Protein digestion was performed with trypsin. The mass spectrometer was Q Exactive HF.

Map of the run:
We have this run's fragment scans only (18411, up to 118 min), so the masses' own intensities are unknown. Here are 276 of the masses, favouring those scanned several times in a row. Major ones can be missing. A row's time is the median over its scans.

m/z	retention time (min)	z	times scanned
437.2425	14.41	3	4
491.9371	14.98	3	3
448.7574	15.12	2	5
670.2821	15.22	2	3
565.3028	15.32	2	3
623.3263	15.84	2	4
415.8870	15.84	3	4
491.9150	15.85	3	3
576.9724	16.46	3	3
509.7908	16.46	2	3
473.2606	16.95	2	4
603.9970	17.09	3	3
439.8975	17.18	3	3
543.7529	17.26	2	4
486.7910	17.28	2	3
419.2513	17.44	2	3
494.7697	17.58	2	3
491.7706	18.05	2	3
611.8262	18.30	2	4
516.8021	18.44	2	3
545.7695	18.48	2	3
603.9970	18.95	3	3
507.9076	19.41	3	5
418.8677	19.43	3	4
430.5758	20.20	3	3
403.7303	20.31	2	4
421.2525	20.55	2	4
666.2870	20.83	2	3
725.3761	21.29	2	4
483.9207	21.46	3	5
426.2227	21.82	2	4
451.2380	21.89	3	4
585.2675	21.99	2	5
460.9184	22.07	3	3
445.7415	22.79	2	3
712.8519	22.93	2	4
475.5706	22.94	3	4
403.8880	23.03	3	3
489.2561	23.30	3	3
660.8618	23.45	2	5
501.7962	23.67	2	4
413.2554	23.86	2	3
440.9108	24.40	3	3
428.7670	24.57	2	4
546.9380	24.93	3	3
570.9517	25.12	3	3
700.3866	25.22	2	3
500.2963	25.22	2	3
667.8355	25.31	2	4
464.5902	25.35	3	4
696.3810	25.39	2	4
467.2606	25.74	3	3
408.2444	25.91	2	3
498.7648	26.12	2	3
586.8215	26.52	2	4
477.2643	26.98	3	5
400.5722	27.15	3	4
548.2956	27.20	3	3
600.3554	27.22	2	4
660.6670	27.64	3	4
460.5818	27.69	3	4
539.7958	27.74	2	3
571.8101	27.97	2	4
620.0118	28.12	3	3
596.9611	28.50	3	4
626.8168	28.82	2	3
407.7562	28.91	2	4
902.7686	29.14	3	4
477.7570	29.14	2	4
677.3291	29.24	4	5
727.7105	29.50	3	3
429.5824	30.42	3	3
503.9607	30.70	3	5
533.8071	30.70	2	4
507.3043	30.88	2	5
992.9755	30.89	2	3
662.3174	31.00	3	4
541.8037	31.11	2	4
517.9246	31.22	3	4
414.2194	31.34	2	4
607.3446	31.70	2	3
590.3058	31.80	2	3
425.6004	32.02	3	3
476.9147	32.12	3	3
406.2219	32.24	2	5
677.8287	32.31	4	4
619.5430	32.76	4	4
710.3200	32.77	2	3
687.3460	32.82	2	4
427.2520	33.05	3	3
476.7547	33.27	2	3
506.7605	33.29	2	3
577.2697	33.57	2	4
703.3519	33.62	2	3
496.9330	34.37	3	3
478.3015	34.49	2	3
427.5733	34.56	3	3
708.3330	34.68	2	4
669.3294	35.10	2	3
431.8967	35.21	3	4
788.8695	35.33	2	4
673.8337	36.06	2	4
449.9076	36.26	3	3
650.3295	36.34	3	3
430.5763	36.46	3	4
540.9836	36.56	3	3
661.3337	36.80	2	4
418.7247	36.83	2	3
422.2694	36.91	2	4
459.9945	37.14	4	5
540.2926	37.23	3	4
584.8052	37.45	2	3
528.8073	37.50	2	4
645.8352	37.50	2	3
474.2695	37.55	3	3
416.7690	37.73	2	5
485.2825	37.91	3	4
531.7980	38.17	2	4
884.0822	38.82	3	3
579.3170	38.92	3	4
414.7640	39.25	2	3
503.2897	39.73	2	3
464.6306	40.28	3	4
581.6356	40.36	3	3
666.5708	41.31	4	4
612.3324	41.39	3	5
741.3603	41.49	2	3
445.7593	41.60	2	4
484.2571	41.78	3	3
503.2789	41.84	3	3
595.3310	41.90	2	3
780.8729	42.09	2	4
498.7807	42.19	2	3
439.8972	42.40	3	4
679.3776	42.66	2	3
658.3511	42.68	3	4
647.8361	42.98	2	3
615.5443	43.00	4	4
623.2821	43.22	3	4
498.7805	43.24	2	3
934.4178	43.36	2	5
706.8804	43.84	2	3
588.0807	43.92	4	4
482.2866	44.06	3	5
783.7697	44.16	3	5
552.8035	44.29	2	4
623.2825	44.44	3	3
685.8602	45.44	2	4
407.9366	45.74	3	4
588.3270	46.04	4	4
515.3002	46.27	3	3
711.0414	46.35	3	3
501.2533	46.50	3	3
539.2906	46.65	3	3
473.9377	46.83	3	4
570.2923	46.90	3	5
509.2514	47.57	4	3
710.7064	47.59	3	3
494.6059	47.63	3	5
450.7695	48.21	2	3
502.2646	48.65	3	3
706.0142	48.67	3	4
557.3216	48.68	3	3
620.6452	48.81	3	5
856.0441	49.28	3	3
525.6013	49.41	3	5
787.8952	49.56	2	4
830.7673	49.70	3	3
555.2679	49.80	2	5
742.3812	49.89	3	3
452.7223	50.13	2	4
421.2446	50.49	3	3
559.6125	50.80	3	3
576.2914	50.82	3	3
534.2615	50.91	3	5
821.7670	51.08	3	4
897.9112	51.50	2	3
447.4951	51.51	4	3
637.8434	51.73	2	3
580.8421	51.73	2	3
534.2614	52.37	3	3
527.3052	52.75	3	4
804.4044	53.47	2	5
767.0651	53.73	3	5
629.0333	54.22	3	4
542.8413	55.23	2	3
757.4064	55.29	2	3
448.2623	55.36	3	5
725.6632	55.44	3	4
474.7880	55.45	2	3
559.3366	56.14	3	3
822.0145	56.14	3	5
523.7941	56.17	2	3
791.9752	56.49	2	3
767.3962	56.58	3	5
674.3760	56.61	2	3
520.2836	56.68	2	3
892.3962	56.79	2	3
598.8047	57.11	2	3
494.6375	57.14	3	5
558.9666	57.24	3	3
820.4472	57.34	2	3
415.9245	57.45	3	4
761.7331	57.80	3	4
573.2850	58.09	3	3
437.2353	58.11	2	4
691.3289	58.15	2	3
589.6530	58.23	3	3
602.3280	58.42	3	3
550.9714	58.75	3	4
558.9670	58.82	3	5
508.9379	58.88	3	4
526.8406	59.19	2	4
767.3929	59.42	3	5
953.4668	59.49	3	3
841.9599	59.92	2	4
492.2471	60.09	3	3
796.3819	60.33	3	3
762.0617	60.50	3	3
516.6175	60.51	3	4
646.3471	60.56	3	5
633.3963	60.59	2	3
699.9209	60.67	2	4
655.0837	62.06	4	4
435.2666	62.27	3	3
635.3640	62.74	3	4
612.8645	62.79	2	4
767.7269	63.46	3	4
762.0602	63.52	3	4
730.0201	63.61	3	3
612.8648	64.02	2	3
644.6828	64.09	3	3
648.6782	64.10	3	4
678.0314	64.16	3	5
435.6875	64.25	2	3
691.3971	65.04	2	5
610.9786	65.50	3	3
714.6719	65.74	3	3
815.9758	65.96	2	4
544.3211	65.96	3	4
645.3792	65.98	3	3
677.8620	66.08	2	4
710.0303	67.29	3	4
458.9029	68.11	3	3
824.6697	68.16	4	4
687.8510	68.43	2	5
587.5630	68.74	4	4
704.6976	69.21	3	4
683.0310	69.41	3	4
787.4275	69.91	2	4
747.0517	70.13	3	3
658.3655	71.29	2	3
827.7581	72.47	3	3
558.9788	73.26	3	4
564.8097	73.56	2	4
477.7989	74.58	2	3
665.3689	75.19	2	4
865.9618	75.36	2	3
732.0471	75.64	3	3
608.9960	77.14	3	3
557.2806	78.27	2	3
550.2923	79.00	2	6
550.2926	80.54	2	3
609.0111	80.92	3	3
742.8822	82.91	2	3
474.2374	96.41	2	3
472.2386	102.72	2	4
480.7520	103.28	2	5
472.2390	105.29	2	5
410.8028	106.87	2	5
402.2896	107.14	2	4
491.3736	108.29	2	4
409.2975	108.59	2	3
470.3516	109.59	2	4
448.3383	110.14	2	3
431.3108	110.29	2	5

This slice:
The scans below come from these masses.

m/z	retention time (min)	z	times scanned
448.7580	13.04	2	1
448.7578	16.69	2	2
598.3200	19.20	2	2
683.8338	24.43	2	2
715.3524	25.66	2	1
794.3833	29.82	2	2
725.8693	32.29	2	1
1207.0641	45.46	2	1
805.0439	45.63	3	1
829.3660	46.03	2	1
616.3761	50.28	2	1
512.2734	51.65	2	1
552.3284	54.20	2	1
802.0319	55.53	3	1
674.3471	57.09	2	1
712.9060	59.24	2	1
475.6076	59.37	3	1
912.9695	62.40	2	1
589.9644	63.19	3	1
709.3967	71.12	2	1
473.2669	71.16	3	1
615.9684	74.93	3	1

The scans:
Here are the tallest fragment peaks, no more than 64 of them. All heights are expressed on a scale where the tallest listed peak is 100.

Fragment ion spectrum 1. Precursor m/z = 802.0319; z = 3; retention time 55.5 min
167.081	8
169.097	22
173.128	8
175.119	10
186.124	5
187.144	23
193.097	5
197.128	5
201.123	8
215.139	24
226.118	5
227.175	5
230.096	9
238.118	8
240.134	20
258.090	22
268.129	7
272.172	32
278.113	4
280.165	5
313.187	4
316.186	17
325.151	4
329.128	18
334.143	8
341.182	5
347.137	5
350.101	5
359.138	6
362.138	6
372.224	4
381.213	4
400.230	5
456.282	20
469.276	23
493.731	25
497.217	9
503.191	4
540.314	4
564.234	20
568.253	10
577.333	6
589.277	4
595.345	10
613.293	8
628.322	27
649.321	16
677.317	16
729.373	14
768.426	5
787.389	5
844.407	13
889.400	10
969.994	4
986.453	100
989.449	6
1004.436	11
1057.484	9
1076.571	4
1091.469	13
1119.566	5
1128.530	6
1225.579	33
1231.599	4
Ranking:
1. TITPC[+47.9847]ISSPC[+57.0215]APAAPC[+57.0215]TPC[+57.0215]VPR, highly likely, 85%
Fragment matches: 175.119 [y1], 272.172 [y2], 186.124 [y3++], 628.322 [y5], 729.373 [y6], 889.400 [y7], 986.453 [y8], 493.731 [y8++], 1057.484 [y9], 1128.530 [y10], 1225.579 [y11], 613.293 [y11++], 215.139 [b2], 316.186 [b3], 564.234 [b5], 677.317 [b6], 197.128 [b2-H2O], 187.144 [a2], 649.321 [a6], 169.097 [int. AP], 173.128 [int. IS-CO], 201.123 [int. IS], 230.096 [int. PC[+57.0215]-CO], 240.134 [int. APA], 258.090 [int. PC[+57.0215]], 329.128 [int. PC[+57.0215]A], 350.101 [int. TPC[+47.9847]], 359.138 [int. PC[+57.0215]T], 362.138 [int. PC[+47.9847]I], 497.217 [int. PC[+57.0215]APA], 568.253 [int. PC[+57.0215]APAA]

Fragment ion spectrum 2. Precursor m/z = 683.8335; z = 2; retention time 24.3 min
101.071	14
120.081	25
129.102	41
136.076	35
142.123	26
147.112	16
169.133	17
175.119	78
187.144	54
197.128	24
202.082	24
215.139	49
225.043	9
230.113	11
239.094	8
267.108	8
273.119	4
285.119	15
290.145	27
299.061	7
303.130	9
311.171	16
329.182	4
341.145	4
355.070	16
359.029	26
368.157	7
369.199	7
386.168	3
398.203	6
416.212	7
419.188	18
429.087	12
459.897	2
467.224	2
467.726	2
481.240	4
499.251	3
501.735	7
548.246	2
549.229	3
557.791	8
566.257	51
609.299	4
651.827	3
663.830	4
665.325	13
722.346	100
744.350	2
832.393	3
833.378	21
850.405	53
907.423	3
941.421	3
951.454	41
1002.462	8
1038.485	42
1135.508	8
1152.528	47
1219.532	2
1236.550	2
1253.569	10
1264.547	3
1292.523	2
Ranking:
1. LTNSTQGVFEDR, almost certain, 99%
Fragment matches: 175.119 [y1], 290.145 [y2], 419.188 [y3], 566.257 [y4], 665.325 [y5], 722.346 [y6], 850.405 [y7], 951.454 [y8], 1038.485 [y9], 1152.528 [y10], 1253.569 [y11], 215.139 [b2], 329.182 [b3], 416.212 [b4], 273.119 [y2-NH3], 548.246 [y4-H2O], 549.229 [y4-NH3], 832.393 [y7-H2O], 833.378 [y7-NH3], 467.224 [y8-H2O++], 1135.508 [y10-NH3], 1236.550 [y11-NH3], 197.128 [b2-H2O], 311.171 [b3-H2O], 398.203 [b4-H2O], 499.251 [b5-H2O], 187.144 [a2], 202.082 [int. NS], 230.113 [int. TQ], 285.119 [int. TNS-H2O], 303.130 [int. TNS], 101.071 [Q immonium], 120.081 [F immonium], 467.726 [y8-H2O++ isotope]

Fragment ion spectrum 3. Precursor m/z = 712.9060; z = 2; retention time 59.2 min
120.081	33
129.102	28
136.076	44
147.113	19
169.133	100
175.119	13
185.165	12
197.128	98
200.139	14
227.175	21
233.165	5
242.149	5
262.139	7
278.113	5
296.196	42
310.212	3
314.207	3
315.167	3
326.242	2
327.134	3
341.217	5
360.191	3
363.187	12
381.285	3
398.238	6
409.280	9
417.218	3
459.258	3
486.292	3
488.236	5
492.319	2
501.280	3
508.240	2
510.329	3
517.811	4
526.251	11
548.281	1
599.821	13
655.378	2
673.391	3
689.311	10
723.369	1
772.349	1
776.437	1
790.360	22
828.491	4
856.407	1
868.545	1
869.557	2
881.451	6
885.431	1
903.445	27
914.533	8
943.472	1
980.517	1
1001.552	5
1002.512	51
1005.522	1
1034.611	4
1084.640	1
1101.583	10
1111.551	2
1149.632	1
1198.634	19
Ranking:
1. IIPVVITYYTDK, almost certain, 99%
Fragment matches: 147.113 [y1], 262.139 [y2], 363.187 [y3], 526.251 [y4], 689.311 [y5], 790.360 [y6], 903.445 [y7], 1002.512 [y8], 1101.583 [y9], 1198.634 [y10], 599.821 [y10++], 227.175 [b2], 129.102 [y1-H2O], 508.240 [y4-H2O], 772.349 [y6-H2O], 885.431 [y7-H2O], 296.196 [int. PVV], 310.212 [int. IPV], 314.207 [int. VIT], 409.280 [int. IPVV], 510.329 [int. PVVIT], 673.391 [int. PVVITY], 136.076 [Y immonium]

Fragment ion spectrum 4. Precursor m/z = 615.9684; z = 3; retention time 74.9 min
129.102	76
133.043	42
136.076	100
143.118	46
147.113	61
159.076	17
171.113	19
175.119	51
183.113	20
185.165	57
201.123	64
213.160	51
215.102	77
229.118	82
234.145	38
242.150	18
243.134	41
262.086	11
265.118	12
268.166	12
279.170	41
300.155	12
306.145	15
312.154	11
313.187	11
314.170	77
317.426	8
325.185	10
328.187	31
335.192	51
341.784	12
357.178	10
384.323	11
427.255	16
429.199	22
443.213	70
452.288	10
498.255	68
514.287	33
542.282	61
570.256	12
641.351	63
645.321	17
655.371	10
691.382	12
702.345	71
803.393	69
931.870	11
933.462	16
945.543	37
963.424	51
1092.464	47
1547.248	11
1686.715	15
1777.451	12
Ranking:
1. LDVDVVLEC[+57.0215]TGFYTSK, almost certain, 99%
Fragment matches: 147.113 [y1], 234.145 [y2], 335.192 [y3], 498.255 [y4], 645.321 [y5], 702.345 [y6], 803.393 [y7], 963.424 [y8], 1092.464 [y9], 229.118 [b2], 328.187 [b3], 443.213 [b4], 542.282 [b5], 641.351 [b6], 129.102 [y1-H2O], 201.123 [a2], 514.287 [a5], 159.076 [int. TG], 185.165 [int. VL-CO], 213.160 [int. VL], 215.102 [int. DV], 243.134 [int. LE], 262.086 [int. C[+57.0215]T], 265.118 [int. YT], 306.145 [int. TGF], 314.170 [int. VDV], 427.255 [int. DVVL], 429.199 [int. DVDV], 133.043 [C(cam) immonium], 136.076 [Y immonium]

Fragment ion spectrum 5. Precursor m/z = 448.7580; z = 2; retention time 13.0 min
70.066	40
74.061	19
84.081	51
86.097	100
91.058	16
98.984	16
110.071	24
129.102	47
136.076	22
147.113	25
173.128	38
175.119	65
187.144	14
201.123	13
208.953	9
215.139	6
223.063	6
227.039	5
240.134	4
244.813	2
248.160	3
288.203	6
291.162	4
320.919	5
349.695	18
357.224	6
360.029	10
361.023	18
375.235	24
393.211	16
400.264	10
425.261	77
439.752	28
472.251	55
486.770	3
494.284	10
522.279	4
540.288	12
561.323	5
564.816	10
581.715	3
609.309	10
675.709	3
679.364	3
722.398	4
Ranking:
1. SLRDHLR, more likely than not, 80%
Fragment matches: 175.119 [y1], 288.203 [y2], 425.261 [y3], 540.288 [y4], 201.123 [b2], 357.224 [b3], 472.251 [b4], 609.309 [b5], 722.398 [b6], 522.279 [y4-H2O], 679.364 [y5-NH3], 173.128 [a2], 439.752 [precursor-H2O++], 86.097 [L/I immonium], 110.071 [H immonium]

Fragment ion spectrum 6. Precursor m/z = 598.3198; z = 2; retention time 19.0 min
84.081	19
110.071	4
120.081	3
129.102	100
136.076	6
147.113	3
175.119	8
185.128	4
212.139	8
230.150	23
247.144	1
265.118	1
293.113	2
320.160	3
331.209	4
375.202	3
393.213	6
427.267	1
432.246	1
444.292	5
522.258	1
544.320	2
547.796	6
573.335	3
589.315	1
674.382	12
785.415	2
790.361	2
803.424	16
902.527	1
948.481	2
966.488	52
Ranking:
1. TKYETELGVR, almost certain, 99%
Fragment matches: 175.119 [y1], 331.209 [y3], 444.292 [y4], 573.335 [y5], 674.382 [y6], 803.424 [y7], 966.488 [y8], 547.796 [y9++], 230.150 [b2], 393.213 [b3], 522.258 [b4], 427.267 [y4-NH3], 785.415 [y7-H2O], 948.481 [y8-H2O], 212.139 [b2-H2O], 375.202 [b3-H2O], 589.315 [precursor-H2O++], 265.118 [int. YE-CO], 293.113 [int. YE], 84.081 [K-NH3 immonium], 136.076 [Y immonium]

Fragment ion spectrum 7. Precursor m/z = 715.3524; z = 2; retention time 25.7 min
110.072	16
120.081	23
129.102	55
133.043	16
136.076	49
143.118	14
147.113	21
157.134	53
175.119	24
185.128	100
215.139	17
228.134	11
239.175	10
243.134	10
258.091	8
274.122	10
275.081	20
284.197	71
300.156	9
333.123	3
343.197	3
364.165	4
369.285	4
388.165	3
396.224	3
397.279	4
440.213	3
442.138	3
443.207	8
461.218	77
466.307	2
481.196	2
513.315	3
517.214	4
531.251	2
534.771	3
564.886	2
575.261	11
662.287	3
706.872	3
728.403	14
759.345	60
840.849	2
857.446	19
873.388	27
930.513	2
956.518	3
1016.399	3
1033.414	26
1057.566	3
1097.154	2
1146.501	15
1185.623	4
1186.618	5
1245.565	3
Ranking:
1. ALVLC[+57.0215]NPSNPC[+57.0215]GK, almost certain, 99%
Fragment matches: 147.113 [y1], 364.165 [y3], 461.218 [y4], 575.261 [y5], 662.287 [y6], 759.345 [y7], 873.388 [y8], 1033.414 [y9], 517.214 [y9++], 1146.501 [y10], 1245.565 [y11], 185.128 [b2], 284.197 [b3], 397.279 [b4], 129.102 [y1-H2O], 443.207 [y4-H2O], 1016.399 [y9-NH3], 157.134 [a2], 369.285 [a4], 258.091 [int. PC[+57.0215]], 274.122 [int. LC[+57.0215]], 275.081 [int. C[+57.0215]N], 388.165 [int. LC[+57.0215]N], 133.043 [C(cam) immonium]

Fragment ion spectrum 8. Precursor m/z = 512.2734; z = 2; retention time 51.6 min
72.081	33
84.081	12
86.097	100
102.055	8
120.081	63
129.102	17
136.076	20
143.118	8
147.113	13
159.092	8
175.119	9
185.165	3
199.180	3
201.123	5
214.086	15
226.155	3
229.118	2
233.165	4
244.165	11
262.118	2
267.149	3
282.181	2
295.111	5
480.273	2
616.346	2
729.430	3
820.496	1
Ranking:
1. FM[+15.9949]ISVWPK, about even, 50%
Fragment matches: 147.113 [y1], 244.165 [y2], 616.346 [y5], 729.430 [y6], 295.111 [b2], 129.102 [y1-H2O], 226.155 [y2-H2O], 480.273 [precursor-CH4SO++], 201.123 [int. IS], 72.081 [V immonium], 84.081 [K-NH3 immonium], 86.097 [L/I immonium], 120.081 [F immonium], 159.092 [W immonium]

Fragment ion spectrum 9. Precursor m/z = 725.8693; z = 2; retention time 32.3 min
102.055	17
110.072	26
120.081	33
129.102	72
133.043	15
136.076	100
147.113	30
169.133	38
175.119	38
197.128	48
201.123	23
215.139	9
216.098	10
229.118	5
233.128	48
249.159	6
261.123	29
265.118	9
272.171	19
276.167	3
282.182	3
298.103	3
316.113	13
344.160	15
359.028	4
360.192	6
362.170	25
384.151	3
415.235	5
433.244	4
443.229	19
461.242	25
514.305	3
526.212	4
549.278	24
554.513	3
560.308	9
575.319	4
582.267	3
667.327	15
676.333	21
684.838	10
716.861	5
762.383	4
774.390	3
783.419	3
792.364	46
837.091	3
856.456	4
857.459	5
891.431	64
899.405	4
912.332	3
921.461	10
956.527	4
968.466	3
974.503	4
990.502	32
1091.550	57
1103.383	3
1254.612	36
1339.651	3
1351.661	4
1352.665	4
Ranking:
1. VPYTVVNEGGYPR, almost certain, 99%
Fragment matches: 175.119 [y1], 272.171 [y2], 549.278 [y5], 792.364 [y7], 891.431 [y8], 990.502 [y9], 1091.550 [y10], 1254.612 [y11], 1351.661 [y12], 676.333 [y12++], 197.128 [b2], 360.192 [b3], 461.242 [b4], 560.308 [b5], 667.327 [y12-H2O++], 443.229 [b4-H2O], 169.133 [a2], 433.244 [a4], 716.861 [precursor-H2O++], 201.123 [int. TV], 233.128 [int. PY-CO], 261.123 [int. PY], 265.118 [int. YT], 344.160 [int. PYT-H2O], 362.170 [int. PYT], 102.055 [E immonium], 136.076 [Y immonium], 1352.665 [y12 isotope]

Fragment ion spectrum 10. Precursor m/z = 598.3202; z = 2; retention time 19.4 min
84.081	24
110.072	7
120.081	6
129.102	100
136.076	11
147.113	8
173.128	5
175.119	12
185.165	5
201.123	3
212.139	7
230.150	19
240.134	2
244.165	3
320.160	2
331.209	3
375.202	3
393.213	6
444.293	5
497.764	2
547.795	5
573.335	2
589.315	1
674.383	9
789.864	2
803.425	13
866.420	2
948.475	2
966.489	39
Same precursor as scan 6 and at about the same time. Recurring here: scan 6's y1, y3, y4, y5, y6, y7, y8 and y9++.
Ranking:
1. TKYETELGVR, almost certain, 99%
Fragment matches: 175.119 [y1], 331.209 [y3], 444.293 [y4], 573.335 [y5], 674.383 [y6], 803.425 [y7], 966.489 [y8], 547.795 [y9++], 230.150 [b2], 393.213 [b3], 948.475 [y8-H2O], 212.139 [b2-H2O], 375.202 [b3-H2O], 589.315 [precursor-H2O++], 84.081 [K-NH3 immonium], 136.076 [Y immonium]

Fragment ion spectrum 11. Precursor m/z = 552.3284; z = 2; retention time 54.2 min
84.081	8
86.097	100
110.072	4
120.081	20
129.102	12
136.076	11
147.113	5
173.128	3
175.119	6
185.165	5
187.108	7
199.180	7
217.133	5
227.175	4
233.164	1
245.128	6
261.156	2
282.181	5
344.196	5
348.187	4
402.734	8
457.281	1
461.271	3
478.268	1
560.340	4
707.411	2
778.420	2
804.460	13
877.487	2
Ranking:
1. VSIPFVLSNK, almost certain, 99%
Fragment matches: 147.113 [y1], 261.156 [y2], 348.187 [y3], 461.271 [y4], 560.340 [y5], 707.411 [y6], 804.460 [y7], 402.734 [y7++], 187.108 [b2], 129.102 [y1-H2O], 282.181 [b3-H2O], 217.133 [int. PF-CO], 245.128 [int. PF], 344.196 [int. PFV], 457.281 [int. IPFV], 84.081 [K-NH3 immonium], 86.097 [L/I immonium], 120.081 [F immonium]

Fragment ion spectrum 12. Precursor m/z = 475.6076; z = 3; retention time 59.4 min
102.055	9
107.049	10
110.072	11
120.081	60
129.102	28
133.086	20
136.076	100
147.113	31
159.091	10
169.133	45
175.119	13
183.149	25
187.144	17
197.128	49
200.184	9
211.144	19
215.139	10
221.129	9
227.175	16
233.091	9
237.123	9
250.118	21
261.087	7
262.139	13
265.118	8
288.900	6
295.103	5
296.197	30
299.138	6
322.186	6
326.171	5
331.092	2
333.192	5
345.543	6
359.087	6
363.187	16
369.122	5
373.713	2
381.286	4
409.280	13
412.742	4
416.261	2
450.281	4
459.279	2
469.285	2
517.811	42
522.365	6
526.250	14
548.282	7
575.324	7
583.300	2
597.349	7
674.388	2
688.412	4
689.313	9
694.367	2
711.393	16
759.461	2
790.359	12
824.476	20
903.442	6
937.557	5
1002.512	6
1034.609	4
The same neutral mass as scan 3, in a different charge state and at about the same time. Recurring here: scan 3's y1, y2, y3, y4, y5, y6, y7 and y8.
Ranking:
1. IIPVVITYYTDK, almost certain, 99%
Fragment matches: 147.113 [y1], 262.139 [y2], 363.187 [y3], 526.250 [y4], 689.313 [y5], 790.359 [y6], 903.442 [y7], 1002.512 [y8], 227.175 [b2], 522.365 [b5], 129.102 [y1-H2O], 296.197 [int. PVV], 409.280 [int. IPVV], 136.076 [Y immonium]

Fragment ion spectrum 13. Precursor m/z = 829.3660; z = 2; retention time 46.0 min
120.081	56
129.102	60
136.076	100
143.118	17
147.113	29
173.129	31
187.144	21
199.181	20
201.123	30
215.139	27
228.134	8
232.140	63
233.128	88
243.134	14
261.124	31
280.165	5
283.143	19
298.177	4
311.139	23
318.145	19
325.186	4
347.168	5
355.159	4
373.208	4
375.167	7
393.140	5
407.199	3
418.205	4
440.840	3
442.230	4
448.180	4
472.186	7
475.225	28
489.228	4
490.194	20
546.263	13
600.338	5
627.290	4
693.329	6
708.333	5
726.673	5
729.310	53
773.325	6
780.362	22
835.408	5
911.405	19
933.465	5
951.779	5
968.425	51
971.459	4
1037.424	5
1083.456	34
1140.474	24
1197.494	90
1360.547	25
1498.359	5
Ranking:
1. LSPYGGN[+0.9840]GMSFAGADGR, almost certain, 99%
Fragment matches: 232.140 [y2], 347.168 [y3], 418.205 [y4], 475.225 [y5], 546.263 [y6], 693.329 [y7], 780.362 [y8], 911.405 [y9], 968.425 [y10], 1083.456 [y11], 1140.474 [y12], 1197.494 [y13], 1360.547 [y14], 729.310 [y15++], 201.123 [b2], 298.177 [b3], 280.165 [b3-H2O], 173.129 [a2], 233.128 [int. PY-CO], 261.124 [int. PY], 318.145 [int. PYG], 375.167 [int. PYGG], 393.140 [int. YGGN[+0.9840]], 490.194 [int. PYGGN[+0.9840]], 120.081 [F immonium], 136.076 [Y immonium]

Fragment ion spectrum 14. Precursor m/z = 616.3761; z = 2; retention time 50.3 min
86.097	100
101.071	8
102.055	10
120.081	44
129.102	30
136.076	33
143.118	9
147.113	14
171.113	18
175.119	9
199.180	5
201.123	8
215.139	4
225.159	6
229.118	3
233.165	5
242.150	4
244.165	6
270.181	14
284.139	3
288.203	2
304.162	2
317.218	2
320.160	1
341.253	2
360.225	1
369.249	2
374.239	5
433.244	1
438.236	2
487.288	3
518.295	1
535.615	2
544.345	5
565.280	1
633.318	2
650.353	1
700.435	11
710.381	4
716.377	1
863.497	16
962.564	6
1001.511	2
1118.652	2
Ranking:
1. IGVVYGVGIGGIK, almost certain, 99%
Fragment matches: 147.113 [y1], 317.218 [y3], 374.239 [y4], 544.345 [y6], 700.435 [y8], 863.497 [y9], 962.564 [y10], 1118.652 [y12], 171.113 [b2], 270.181 [b3], 369.249 [b4], 129.102 [y1-H2O], 143.118 [a2], 341.253 [a4], 320.160 [int. VYG], 86.097 [L/I immonium], 136.076 [Y immonium]

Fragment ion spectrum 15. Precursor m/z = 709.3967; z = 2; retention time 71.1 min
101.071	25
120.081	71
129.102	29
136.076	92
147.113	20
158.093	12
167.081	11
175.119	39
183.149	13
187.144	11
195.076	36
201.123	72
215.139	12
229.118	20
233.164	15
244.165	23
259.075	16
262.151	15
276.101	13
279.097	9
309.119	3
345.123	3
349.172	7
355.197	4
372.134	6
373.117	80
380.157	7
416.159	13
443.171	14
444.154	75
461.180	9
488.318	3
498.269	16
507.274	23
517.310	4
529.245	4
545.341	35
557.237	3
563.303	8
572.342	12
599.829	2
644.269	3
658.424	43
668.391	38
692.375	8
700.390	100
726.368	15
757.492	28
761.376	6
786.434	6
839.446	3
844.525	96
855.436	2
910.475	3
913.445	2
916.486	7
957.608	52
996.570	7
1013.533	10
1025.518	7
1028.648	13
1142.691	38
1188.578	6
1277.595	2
Ranking:
1. QM[+15.9949]NALSVLGLLSR, almost certain, 99%
Fragment matches: 175.119 [y1], 262.151 [y2], 488.318 [y4], 545.341 [y5], 658.424 [y6], 757.492 [y7], 844.525 [y8], 957.608 [y9], 1028.648 [y10], 1142.691 [y11], 276.101 [b2], 461.180 [b4], 158.093 [y1-NH3], 259.075 [b2-NH3], 372.134 [b3-H2O], 373.117 [b3-NH3], 443.171 [b4-H2O], 444.154 [b4-NH3], 557.237 [b5-NH3], 644.269 [b6-NH3], 855.436 [b8-H2O], 913.445 [b9-NH3], 101.071 [a1], 700.390 [precursor-H2O++], 201.123 [int. LS]

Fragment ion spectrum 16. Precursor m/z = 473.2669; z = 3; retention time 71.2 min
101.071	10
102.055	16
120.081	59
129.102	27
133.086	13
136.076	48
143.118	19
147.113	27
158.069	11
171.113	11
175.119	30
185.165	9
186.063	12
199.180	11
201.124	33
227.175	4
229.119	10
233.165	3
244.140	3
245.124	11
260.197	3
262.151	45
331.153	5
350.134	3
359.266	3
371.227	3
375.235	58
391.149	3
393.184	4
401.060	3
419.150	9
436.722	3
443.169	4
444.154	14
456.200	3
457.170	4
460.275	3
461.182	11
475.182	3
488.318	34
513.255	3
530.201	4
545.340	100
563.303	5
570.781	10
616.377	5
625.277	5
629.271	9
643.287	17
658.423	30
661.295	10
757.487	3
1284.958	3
Same neutral mass as scan 15, at another charge and at about the same time. Recurring here: scan 15's b4, y1, y2, y4, y5, y6 and y7.
Ranking:
1. QM[+15.9949]NALSVLGLLSR, almost certain, 99%
Fragment matches: 175.119 [y1], 262.151 [y2], 375.235 [y3], 488.318 [y4], 545.340 [y5], 658.423 [y6], 757.487 [y7], 461.182 [b4], 661.295 [b6], 244.140 [y2-H2O], 245.124 [y2-NH3], 443.169 [b4-H2O], 444.154 [b4-NH3], 643.287 [b6-H2O], 101.071 [a1], 143.118 [int. LG-CO], 171.113 [int. LG], 199.180 [int. LL-CO], 201.124 [int. LS], 227.175 [int. LL], 371.227 [int. ALSV]

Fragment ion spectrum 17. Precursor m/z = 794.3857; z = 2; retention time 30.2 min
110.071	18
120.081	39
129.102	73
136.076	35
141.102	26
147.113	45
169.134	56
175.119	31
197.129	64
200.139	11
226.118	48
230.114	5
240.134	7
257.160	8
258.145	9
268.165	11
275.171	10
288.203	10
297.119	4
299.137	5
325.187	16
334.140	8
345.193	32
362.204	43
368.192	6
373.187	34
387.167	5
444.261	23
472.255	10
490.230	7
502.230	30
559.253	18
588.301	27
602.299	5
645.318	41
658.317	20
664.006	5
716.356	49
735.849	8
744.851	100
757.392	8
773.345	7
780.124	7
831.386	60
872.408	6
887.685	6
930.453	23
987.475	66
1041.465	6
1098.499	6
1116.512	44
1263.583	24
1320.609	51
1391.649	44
Ranking:
1. VPAGFEGVDAGPESQK, almost certain, 99%
Fragment matches: 147.113 [y1], 275.171 [y2], 362.204 [y3], 588.301 [y5], 645.318 [y6], 716.356 [y7], 831.386 [y8], 930.453 [y9], 987.475 [y10], 1116.512 [y11], 1263.583 [y12], 1320.609 [y13], 1391.649 [y14], 744.851 [y15++], 197.129 [b2], 268.165 [b3], 325.187 [b4], 472.255 [b5], 658.317 [b7], 757.392 [b8], 872.408 [b9], 129.102 [y1-H2O], 257.160 [y2-H2O], 258.145 [y2-NH3], 1098.499 [y11-H2O], 735.849 [y15-H2O++], 169.134 [a2], 444.261 [a5], 226.118 [int. PAG], 334.140 [int. GFE], 373.187 [int. PAGF], 502.230 [int. PAGFE], 559.253 [int. PAGFEG], 120.081 [F immonium]

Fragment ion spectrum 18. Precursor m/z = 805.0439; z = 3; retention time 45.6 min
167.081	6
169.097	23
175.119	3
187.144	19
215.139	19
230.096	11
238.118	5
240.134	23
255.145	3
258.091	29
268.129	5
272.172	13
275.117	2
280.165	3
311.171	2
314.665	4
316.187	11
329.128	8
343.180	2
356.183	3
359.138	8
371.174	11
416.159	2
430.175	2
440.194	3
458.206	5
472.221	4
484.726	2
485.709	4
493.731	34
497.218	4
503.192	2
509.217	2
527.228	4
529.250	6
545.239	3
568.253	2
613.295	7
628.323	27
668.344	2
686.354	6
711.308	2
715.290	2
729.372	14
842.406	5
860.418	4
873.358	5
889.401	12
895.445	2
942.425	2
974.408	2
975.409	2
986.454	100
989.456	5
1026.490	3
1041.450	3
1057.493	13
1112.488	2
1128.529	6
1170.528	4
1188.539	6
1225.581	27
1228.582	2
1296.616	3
Compared with scan 1, this peptide measures about 9.04 Da heavier. Shared peaks include scan 1's y6, y7, y8, y8++, y9, y10, y11 and y11++. Moved by the same mass: scan 1's b6 to 686.354.
Ranking:
1. TITPC[+57.0215]ISSPC[+57.0215]APAAPC[+57.0215]TPC[+57.0215]VPR, almost certain, 99%
Fragment matches: 175.119 [y1], 272.172 [y2], 628.323 [y5], 314.665 [y5++], 729.372 [y6], 889.401 [y7], 986.454 [y8], 493.731 [y8++], 1057.493 [y9], 529.250 [y9++], 1128.529 [y10], 1225.581 [y11], 613.295 [y11++], 1296.616 [y12], 215.139 [b2], 316.187 [b3], 686.354 [b6], 860.418 [b8], 1188.539 [b11], 255.145 [y2-NH3], 356.183 [y6-H2O++], 484.726 [y8-H2O++], 668.344 [b6-H2O], 842.406 [b8-H2O], 1170.528 [b11-H2O], 187.144 [a2], 169.097 [int. AP], 230.096 [int. PC[+57.0215]-CO], 240.134 [int. APA], 258.091 [int. PC[+57.0215]], 311.171 [int. APAA], 329.128 [int. PC[+57.0215]A], 359.138 [int. TPC[+57.0215]], 371.174 [int. PC[+57.0215]I], 416.159 [int. SPC[+57.0215]A], 430.175 [int. APC[+57.0215]T], 458.206 [int. PC[+57.0215]IS], 472.221 [int. ITPC[+57.0215]], 497.218 [int. PC[+57.0215]APA], 545.239 [int. PC[+57.0215]ISS], 568.253 [int. PC[+57.0215]APAA], 715.290 [int. PC[+57.0215]TPC[+57.0215]V]

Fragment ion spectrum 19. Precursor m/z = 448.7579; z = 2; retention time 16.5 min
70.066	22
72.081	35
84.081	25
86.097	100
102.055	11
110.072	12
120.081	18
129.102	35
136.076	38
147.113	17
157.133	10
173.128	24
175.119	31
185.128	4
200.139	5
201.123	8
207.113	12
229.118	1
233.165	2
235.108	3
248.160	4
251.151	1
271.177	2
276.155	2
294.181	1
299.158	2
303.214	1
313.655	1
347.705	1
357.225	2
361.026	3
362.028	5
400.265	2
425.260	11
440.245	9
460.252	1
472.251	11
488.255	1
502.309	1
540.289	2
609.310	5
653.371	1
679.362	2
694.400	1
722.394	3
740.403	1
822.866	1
Ranking:
1. SLRDHLR, more likely than not, 65%
Fragment matches: 175.119 [y1], 425.260 [y3], 540.289 [y4], 201.123 [b2], 357.225 [b3], 472.251 [b4], 609.310 [b5], 722.394 [b6], 271.177 [y2-NH3], 679.362 [y5-NH3], 173.128 [a2], 694.400 [a6], 440.245 [precursor-NH3++], 251.151 [int. HL], 86.097 [L/I immonium], 110.072 [H immonium]

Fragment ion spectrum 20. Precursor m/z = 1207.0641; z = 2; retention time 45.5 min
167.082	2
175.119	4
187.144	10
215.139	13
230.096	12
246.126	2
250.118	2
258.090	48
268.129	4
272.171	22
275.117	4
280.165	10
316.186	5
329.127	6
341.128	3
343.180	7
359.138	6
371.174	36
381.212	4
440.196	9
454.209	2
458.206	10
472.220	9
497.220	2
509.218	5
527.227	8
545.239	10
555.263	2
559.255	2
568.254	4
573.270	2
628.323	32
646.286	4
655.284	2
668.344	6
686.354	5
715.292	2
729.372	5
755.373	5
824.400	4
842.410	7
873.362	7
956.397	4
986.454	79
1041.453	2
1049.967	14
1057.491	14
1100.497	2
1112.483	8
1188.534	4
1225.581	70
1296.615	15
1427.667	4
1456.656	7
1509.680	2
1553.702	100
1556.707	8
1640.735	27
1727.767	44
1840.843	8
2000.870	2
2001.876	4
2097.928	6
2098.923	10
Same neutral mass as scan 18, at another charge and at about the same time. Shared peaks include that scan's y1, y2, y5, y6, y8, y9, y11 and y12.
Ranking:
1. TITPC[+57.0215]ISSPC[+57.0215]APAAPC[+57.0215]TPC[+57.0215]VPR, almost certain, 99%
Fragment matches: 175.119 [y1], 272.171 [y2], 628.323 [y5], 729.372 [y6], 986.454 [y8], 1057.491 [y9], 1225.581 [y11], 1296.615 [y12], 1456.656 [y13], 1553.702 [y14], 1640.735 [y15], 1727.767 [y16], 1840.843 [y17], 2000.870 [y18], 2097.928 [y19], 215.139 [b2], 316.186 [b3], 573.270 [b5], 686.354 [b6], 1188.534 [b11], 1427.667 [b14], 555.263 [b5-H2O], 668.344 [b6-H2O], 755.373 [b7-H2O], 842.410 [b8-H2O], 187.144 [a2], 230.096 [int. PC[+57.0215]-CO], 258.090 [int. PC[+57.0215]], 329.127 [int. PC[+57.0215]A], 341.128 [int. TPC[+57.0215]-H2O], 359.138 [int. TPC[+57.0215]], 371.174 [int. PC[+57.0215]I], 454.209 [int. PC[+57.0215]VP], 458.206 [int. PC[+57.0215]IS], 472.220 [int. ITPC[+57.0215]], 497.220 [int. PC[+57.0215]APA], 545.239 [int. PC[+57.0215]ISS], 568.254 [int. PC[+57.0215]APAA], 715.292 [int. PC[+57.0215]TPC[+57.0215]V], 2001.876 [y18 isotope], 2098.923 [y19 isotope]

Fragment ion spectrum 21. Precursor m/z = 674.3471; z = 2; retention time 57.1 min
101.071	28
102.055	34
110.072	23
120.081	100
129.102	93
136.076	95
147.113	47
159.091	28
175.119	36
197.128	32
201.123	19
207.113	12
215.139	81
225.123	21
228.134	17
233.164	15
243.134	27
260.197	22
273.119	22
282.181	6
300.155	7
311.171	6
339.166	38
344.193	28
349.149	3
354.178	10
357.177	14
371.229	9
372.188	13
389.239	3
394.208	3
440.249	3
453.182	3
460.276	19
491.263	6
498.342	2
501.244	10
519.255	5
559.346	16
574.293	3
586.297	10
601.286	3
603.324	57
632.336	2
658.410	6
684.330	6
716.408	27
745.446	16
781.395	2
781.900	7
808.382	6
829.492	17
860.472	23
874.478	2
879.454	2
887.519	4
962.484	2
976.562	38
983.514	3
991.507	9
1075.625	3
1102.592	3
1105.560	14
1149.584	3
Ranking:
1. ELNMDSVVAEIK, almost certain, 99%
Fragment matches: 147.113 [y1], 260.197 [y2], 389.239 [y3], 460.276 [y4], 559.346 [y5], 658.410 [y6], 745.446 [y7], 860.472 [y8], 991.507 [y9], 1105.560 [y10], 243.134 [b2], 357.177 [b3], 129.102 [y1-H2O], 371.229 [y3-H2O], 225.123 [b2-H2O], 339.166 [b3-H2O], 102.055 [a1], 215.139 [a2], 300.155 [int. VAE]

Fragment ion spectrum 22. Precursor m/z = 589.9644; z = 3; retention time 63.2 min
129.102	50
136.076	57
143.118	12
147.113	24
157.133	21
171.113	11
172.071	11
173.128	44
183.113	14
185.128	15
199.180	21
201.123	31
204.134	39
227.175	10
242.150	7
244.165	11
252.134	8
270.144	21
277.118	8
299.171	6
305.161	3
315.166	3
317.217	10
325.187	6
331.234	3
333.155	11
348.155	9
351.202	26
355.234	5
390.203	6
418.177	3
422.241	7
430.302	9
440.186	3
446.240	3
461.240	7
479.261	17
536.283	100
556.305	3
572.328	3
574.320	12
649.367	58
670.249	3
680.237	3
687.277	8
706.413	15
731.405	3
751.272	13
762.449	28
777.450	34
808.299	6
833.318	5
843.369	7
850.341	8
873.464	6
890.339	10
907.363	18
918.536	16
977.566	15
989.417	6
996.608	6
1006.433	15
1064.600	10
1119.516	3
Ranking:
1. GNVM[+15.9949]DM[+15.9949]AVGVIIGGAFGK, almost certain, 99%
Fragment matches: 147.113 [y1], 204.134 [y2], 351.202 [y3], 422.241 [y4], 479.261 [y5], 536.283 [y6], 649.367 [y7], 325.187 [y7++], 762.449 [y8], 918.536 [y10], 172.071 [b2], 418.177 [b4], 680.237 [b6], 751.272 [b7], 850.341 [b8], 907.363 [b9], 1006.433 [b10], 1119.516 [b11], 129.102 [y1-H2O], 687.277 [b7-CH4SO], 833.318 [b8-NH3], 843.369 [b9-CH4SO], 890.339 [b9-NH3], 143.118 [int. AV-CO], 171.113 [int. AV], 199.180 [int. II-CO], 227.175 [int. II], 299.171 [int. IGGA], 333.155 [int. GGAF]

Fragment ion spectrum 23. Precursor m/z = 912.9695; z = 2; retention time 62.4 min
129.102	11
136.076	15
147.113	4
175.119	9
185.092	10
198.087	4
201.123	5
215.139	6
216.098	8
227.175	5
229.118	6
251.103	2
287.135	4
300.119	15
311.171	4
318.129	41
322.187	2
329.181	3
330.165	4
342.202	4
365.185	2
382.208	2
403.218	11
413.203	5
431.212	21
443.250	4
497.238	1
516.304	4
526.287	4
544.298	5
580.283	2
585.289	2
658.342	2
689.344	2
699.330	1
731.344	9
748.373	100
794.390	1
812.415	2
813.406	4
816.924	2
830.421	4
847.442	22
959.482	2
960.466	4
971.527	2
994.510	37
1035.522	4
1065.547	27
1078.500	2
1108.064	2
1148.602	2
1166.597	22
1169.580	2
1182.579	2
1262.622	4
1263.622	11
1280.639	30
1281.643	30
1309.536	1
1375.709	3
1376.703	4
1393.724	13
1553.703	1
Ranking:
1. TTDLLNTAFVPAGSNFR isolated at M+1, almost certain, 99%
Fragment matches: 175.119 [y1], 322.187 [y2], 580.283 [y5], 748.373 [y7], 847.442 [y8], 994.510 [y9], 1065.547 [y10], 1166.597 [y11], 1280.639 [y12], 1393.724 [y13], 318.129 [b3], 431.212 [b4], 544.298 [b5], 658.342 [b6], 830.421 [b8], 731.344 [y7-NH3], 1262.622 [y12-H2O], 1263.622 [y12-NH3], 1375.709 [y13-H2O], 1376.703 [y13-NH3], 185.092 [b2-H2O], 300.119 [b3-H2O], 413.203 [b4-H2O], 526.287 [b5-H2O], 812.415 [b8-H2O], 813.406 [b8-NH3], 959.482 [b9-H2O], 960.466 [b9-NH3], 403.218 [a4], 516.304 [a5], 198.087 [int. NT-H2O], 201.123 [int. DL-CO], 216.098 [int. NT], 227.175 [int. LL], 229.118 [int. DL], 287.135 [int. NTA], 311.171 [int. LNT-H2O], 329.181 [int. LNT], 330.165 [int. TDL], 342.202 [int. DLL], 443.250 [int. TDLL], 1281.643 [y12 isotope]

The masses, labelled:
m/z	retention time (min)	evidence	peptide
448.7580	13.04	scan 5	SLRDHLR (uncertain)
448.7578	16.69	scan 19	SLRDHLR (uncertain)
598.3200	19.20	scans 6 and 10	TKYETELGVR
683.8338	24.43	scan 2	LTNSTQGVFEDR
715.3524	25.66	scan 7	ALVLC[+57.0215]NPSNPC[+57.0215]GK
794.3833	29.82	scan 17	VPAGFEGVDAGPESQK
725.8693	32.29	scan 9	VPYTVVNEGGYPR
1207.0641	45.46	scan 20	TITPC[+57.0215]ISSPC[+57.0215]APAAPC[+57.0215]TPC[+57.0215]VPR
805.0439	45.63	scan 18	TITPC[+57.0215]ISSPC[+57.0215]APAAPC[+57.0215]TPC[+57.0215]VPR
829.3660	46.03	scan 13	LSPYGGN[+0.9840]GMSFAGADGR
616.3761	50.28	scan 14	IGVVYGVGIGGIK
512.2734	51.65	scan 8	FM[+15.9949]ISVWPK (uncertain)
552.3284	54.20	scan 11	VSIPFVLSNK
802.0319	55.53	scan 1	TITPC[+47.9847]ISSPC[+57.0215]APAAPC[+57.0215]TPC[+57.0215]VPR
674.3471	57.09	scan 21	ELNMDSVVAEIK
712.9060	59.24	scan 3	IIPVVITYYTDK
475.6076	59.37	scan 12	IIPVVITYYTDK
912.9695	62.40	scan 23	TTDLLNTAFVPAGSNFR isolated at M+1
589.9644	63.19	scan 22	GNVM[+15.9949]DM[+15.9949]AVGVIIGGAFGK
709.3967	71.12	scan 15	QM[+15.9949]NALSVLGLLSR
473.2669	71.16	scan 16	QM[+15.9949]NALSVLGLLSR
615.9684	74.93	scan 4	LDVDVVLEC[+57.0215]TGFYTSK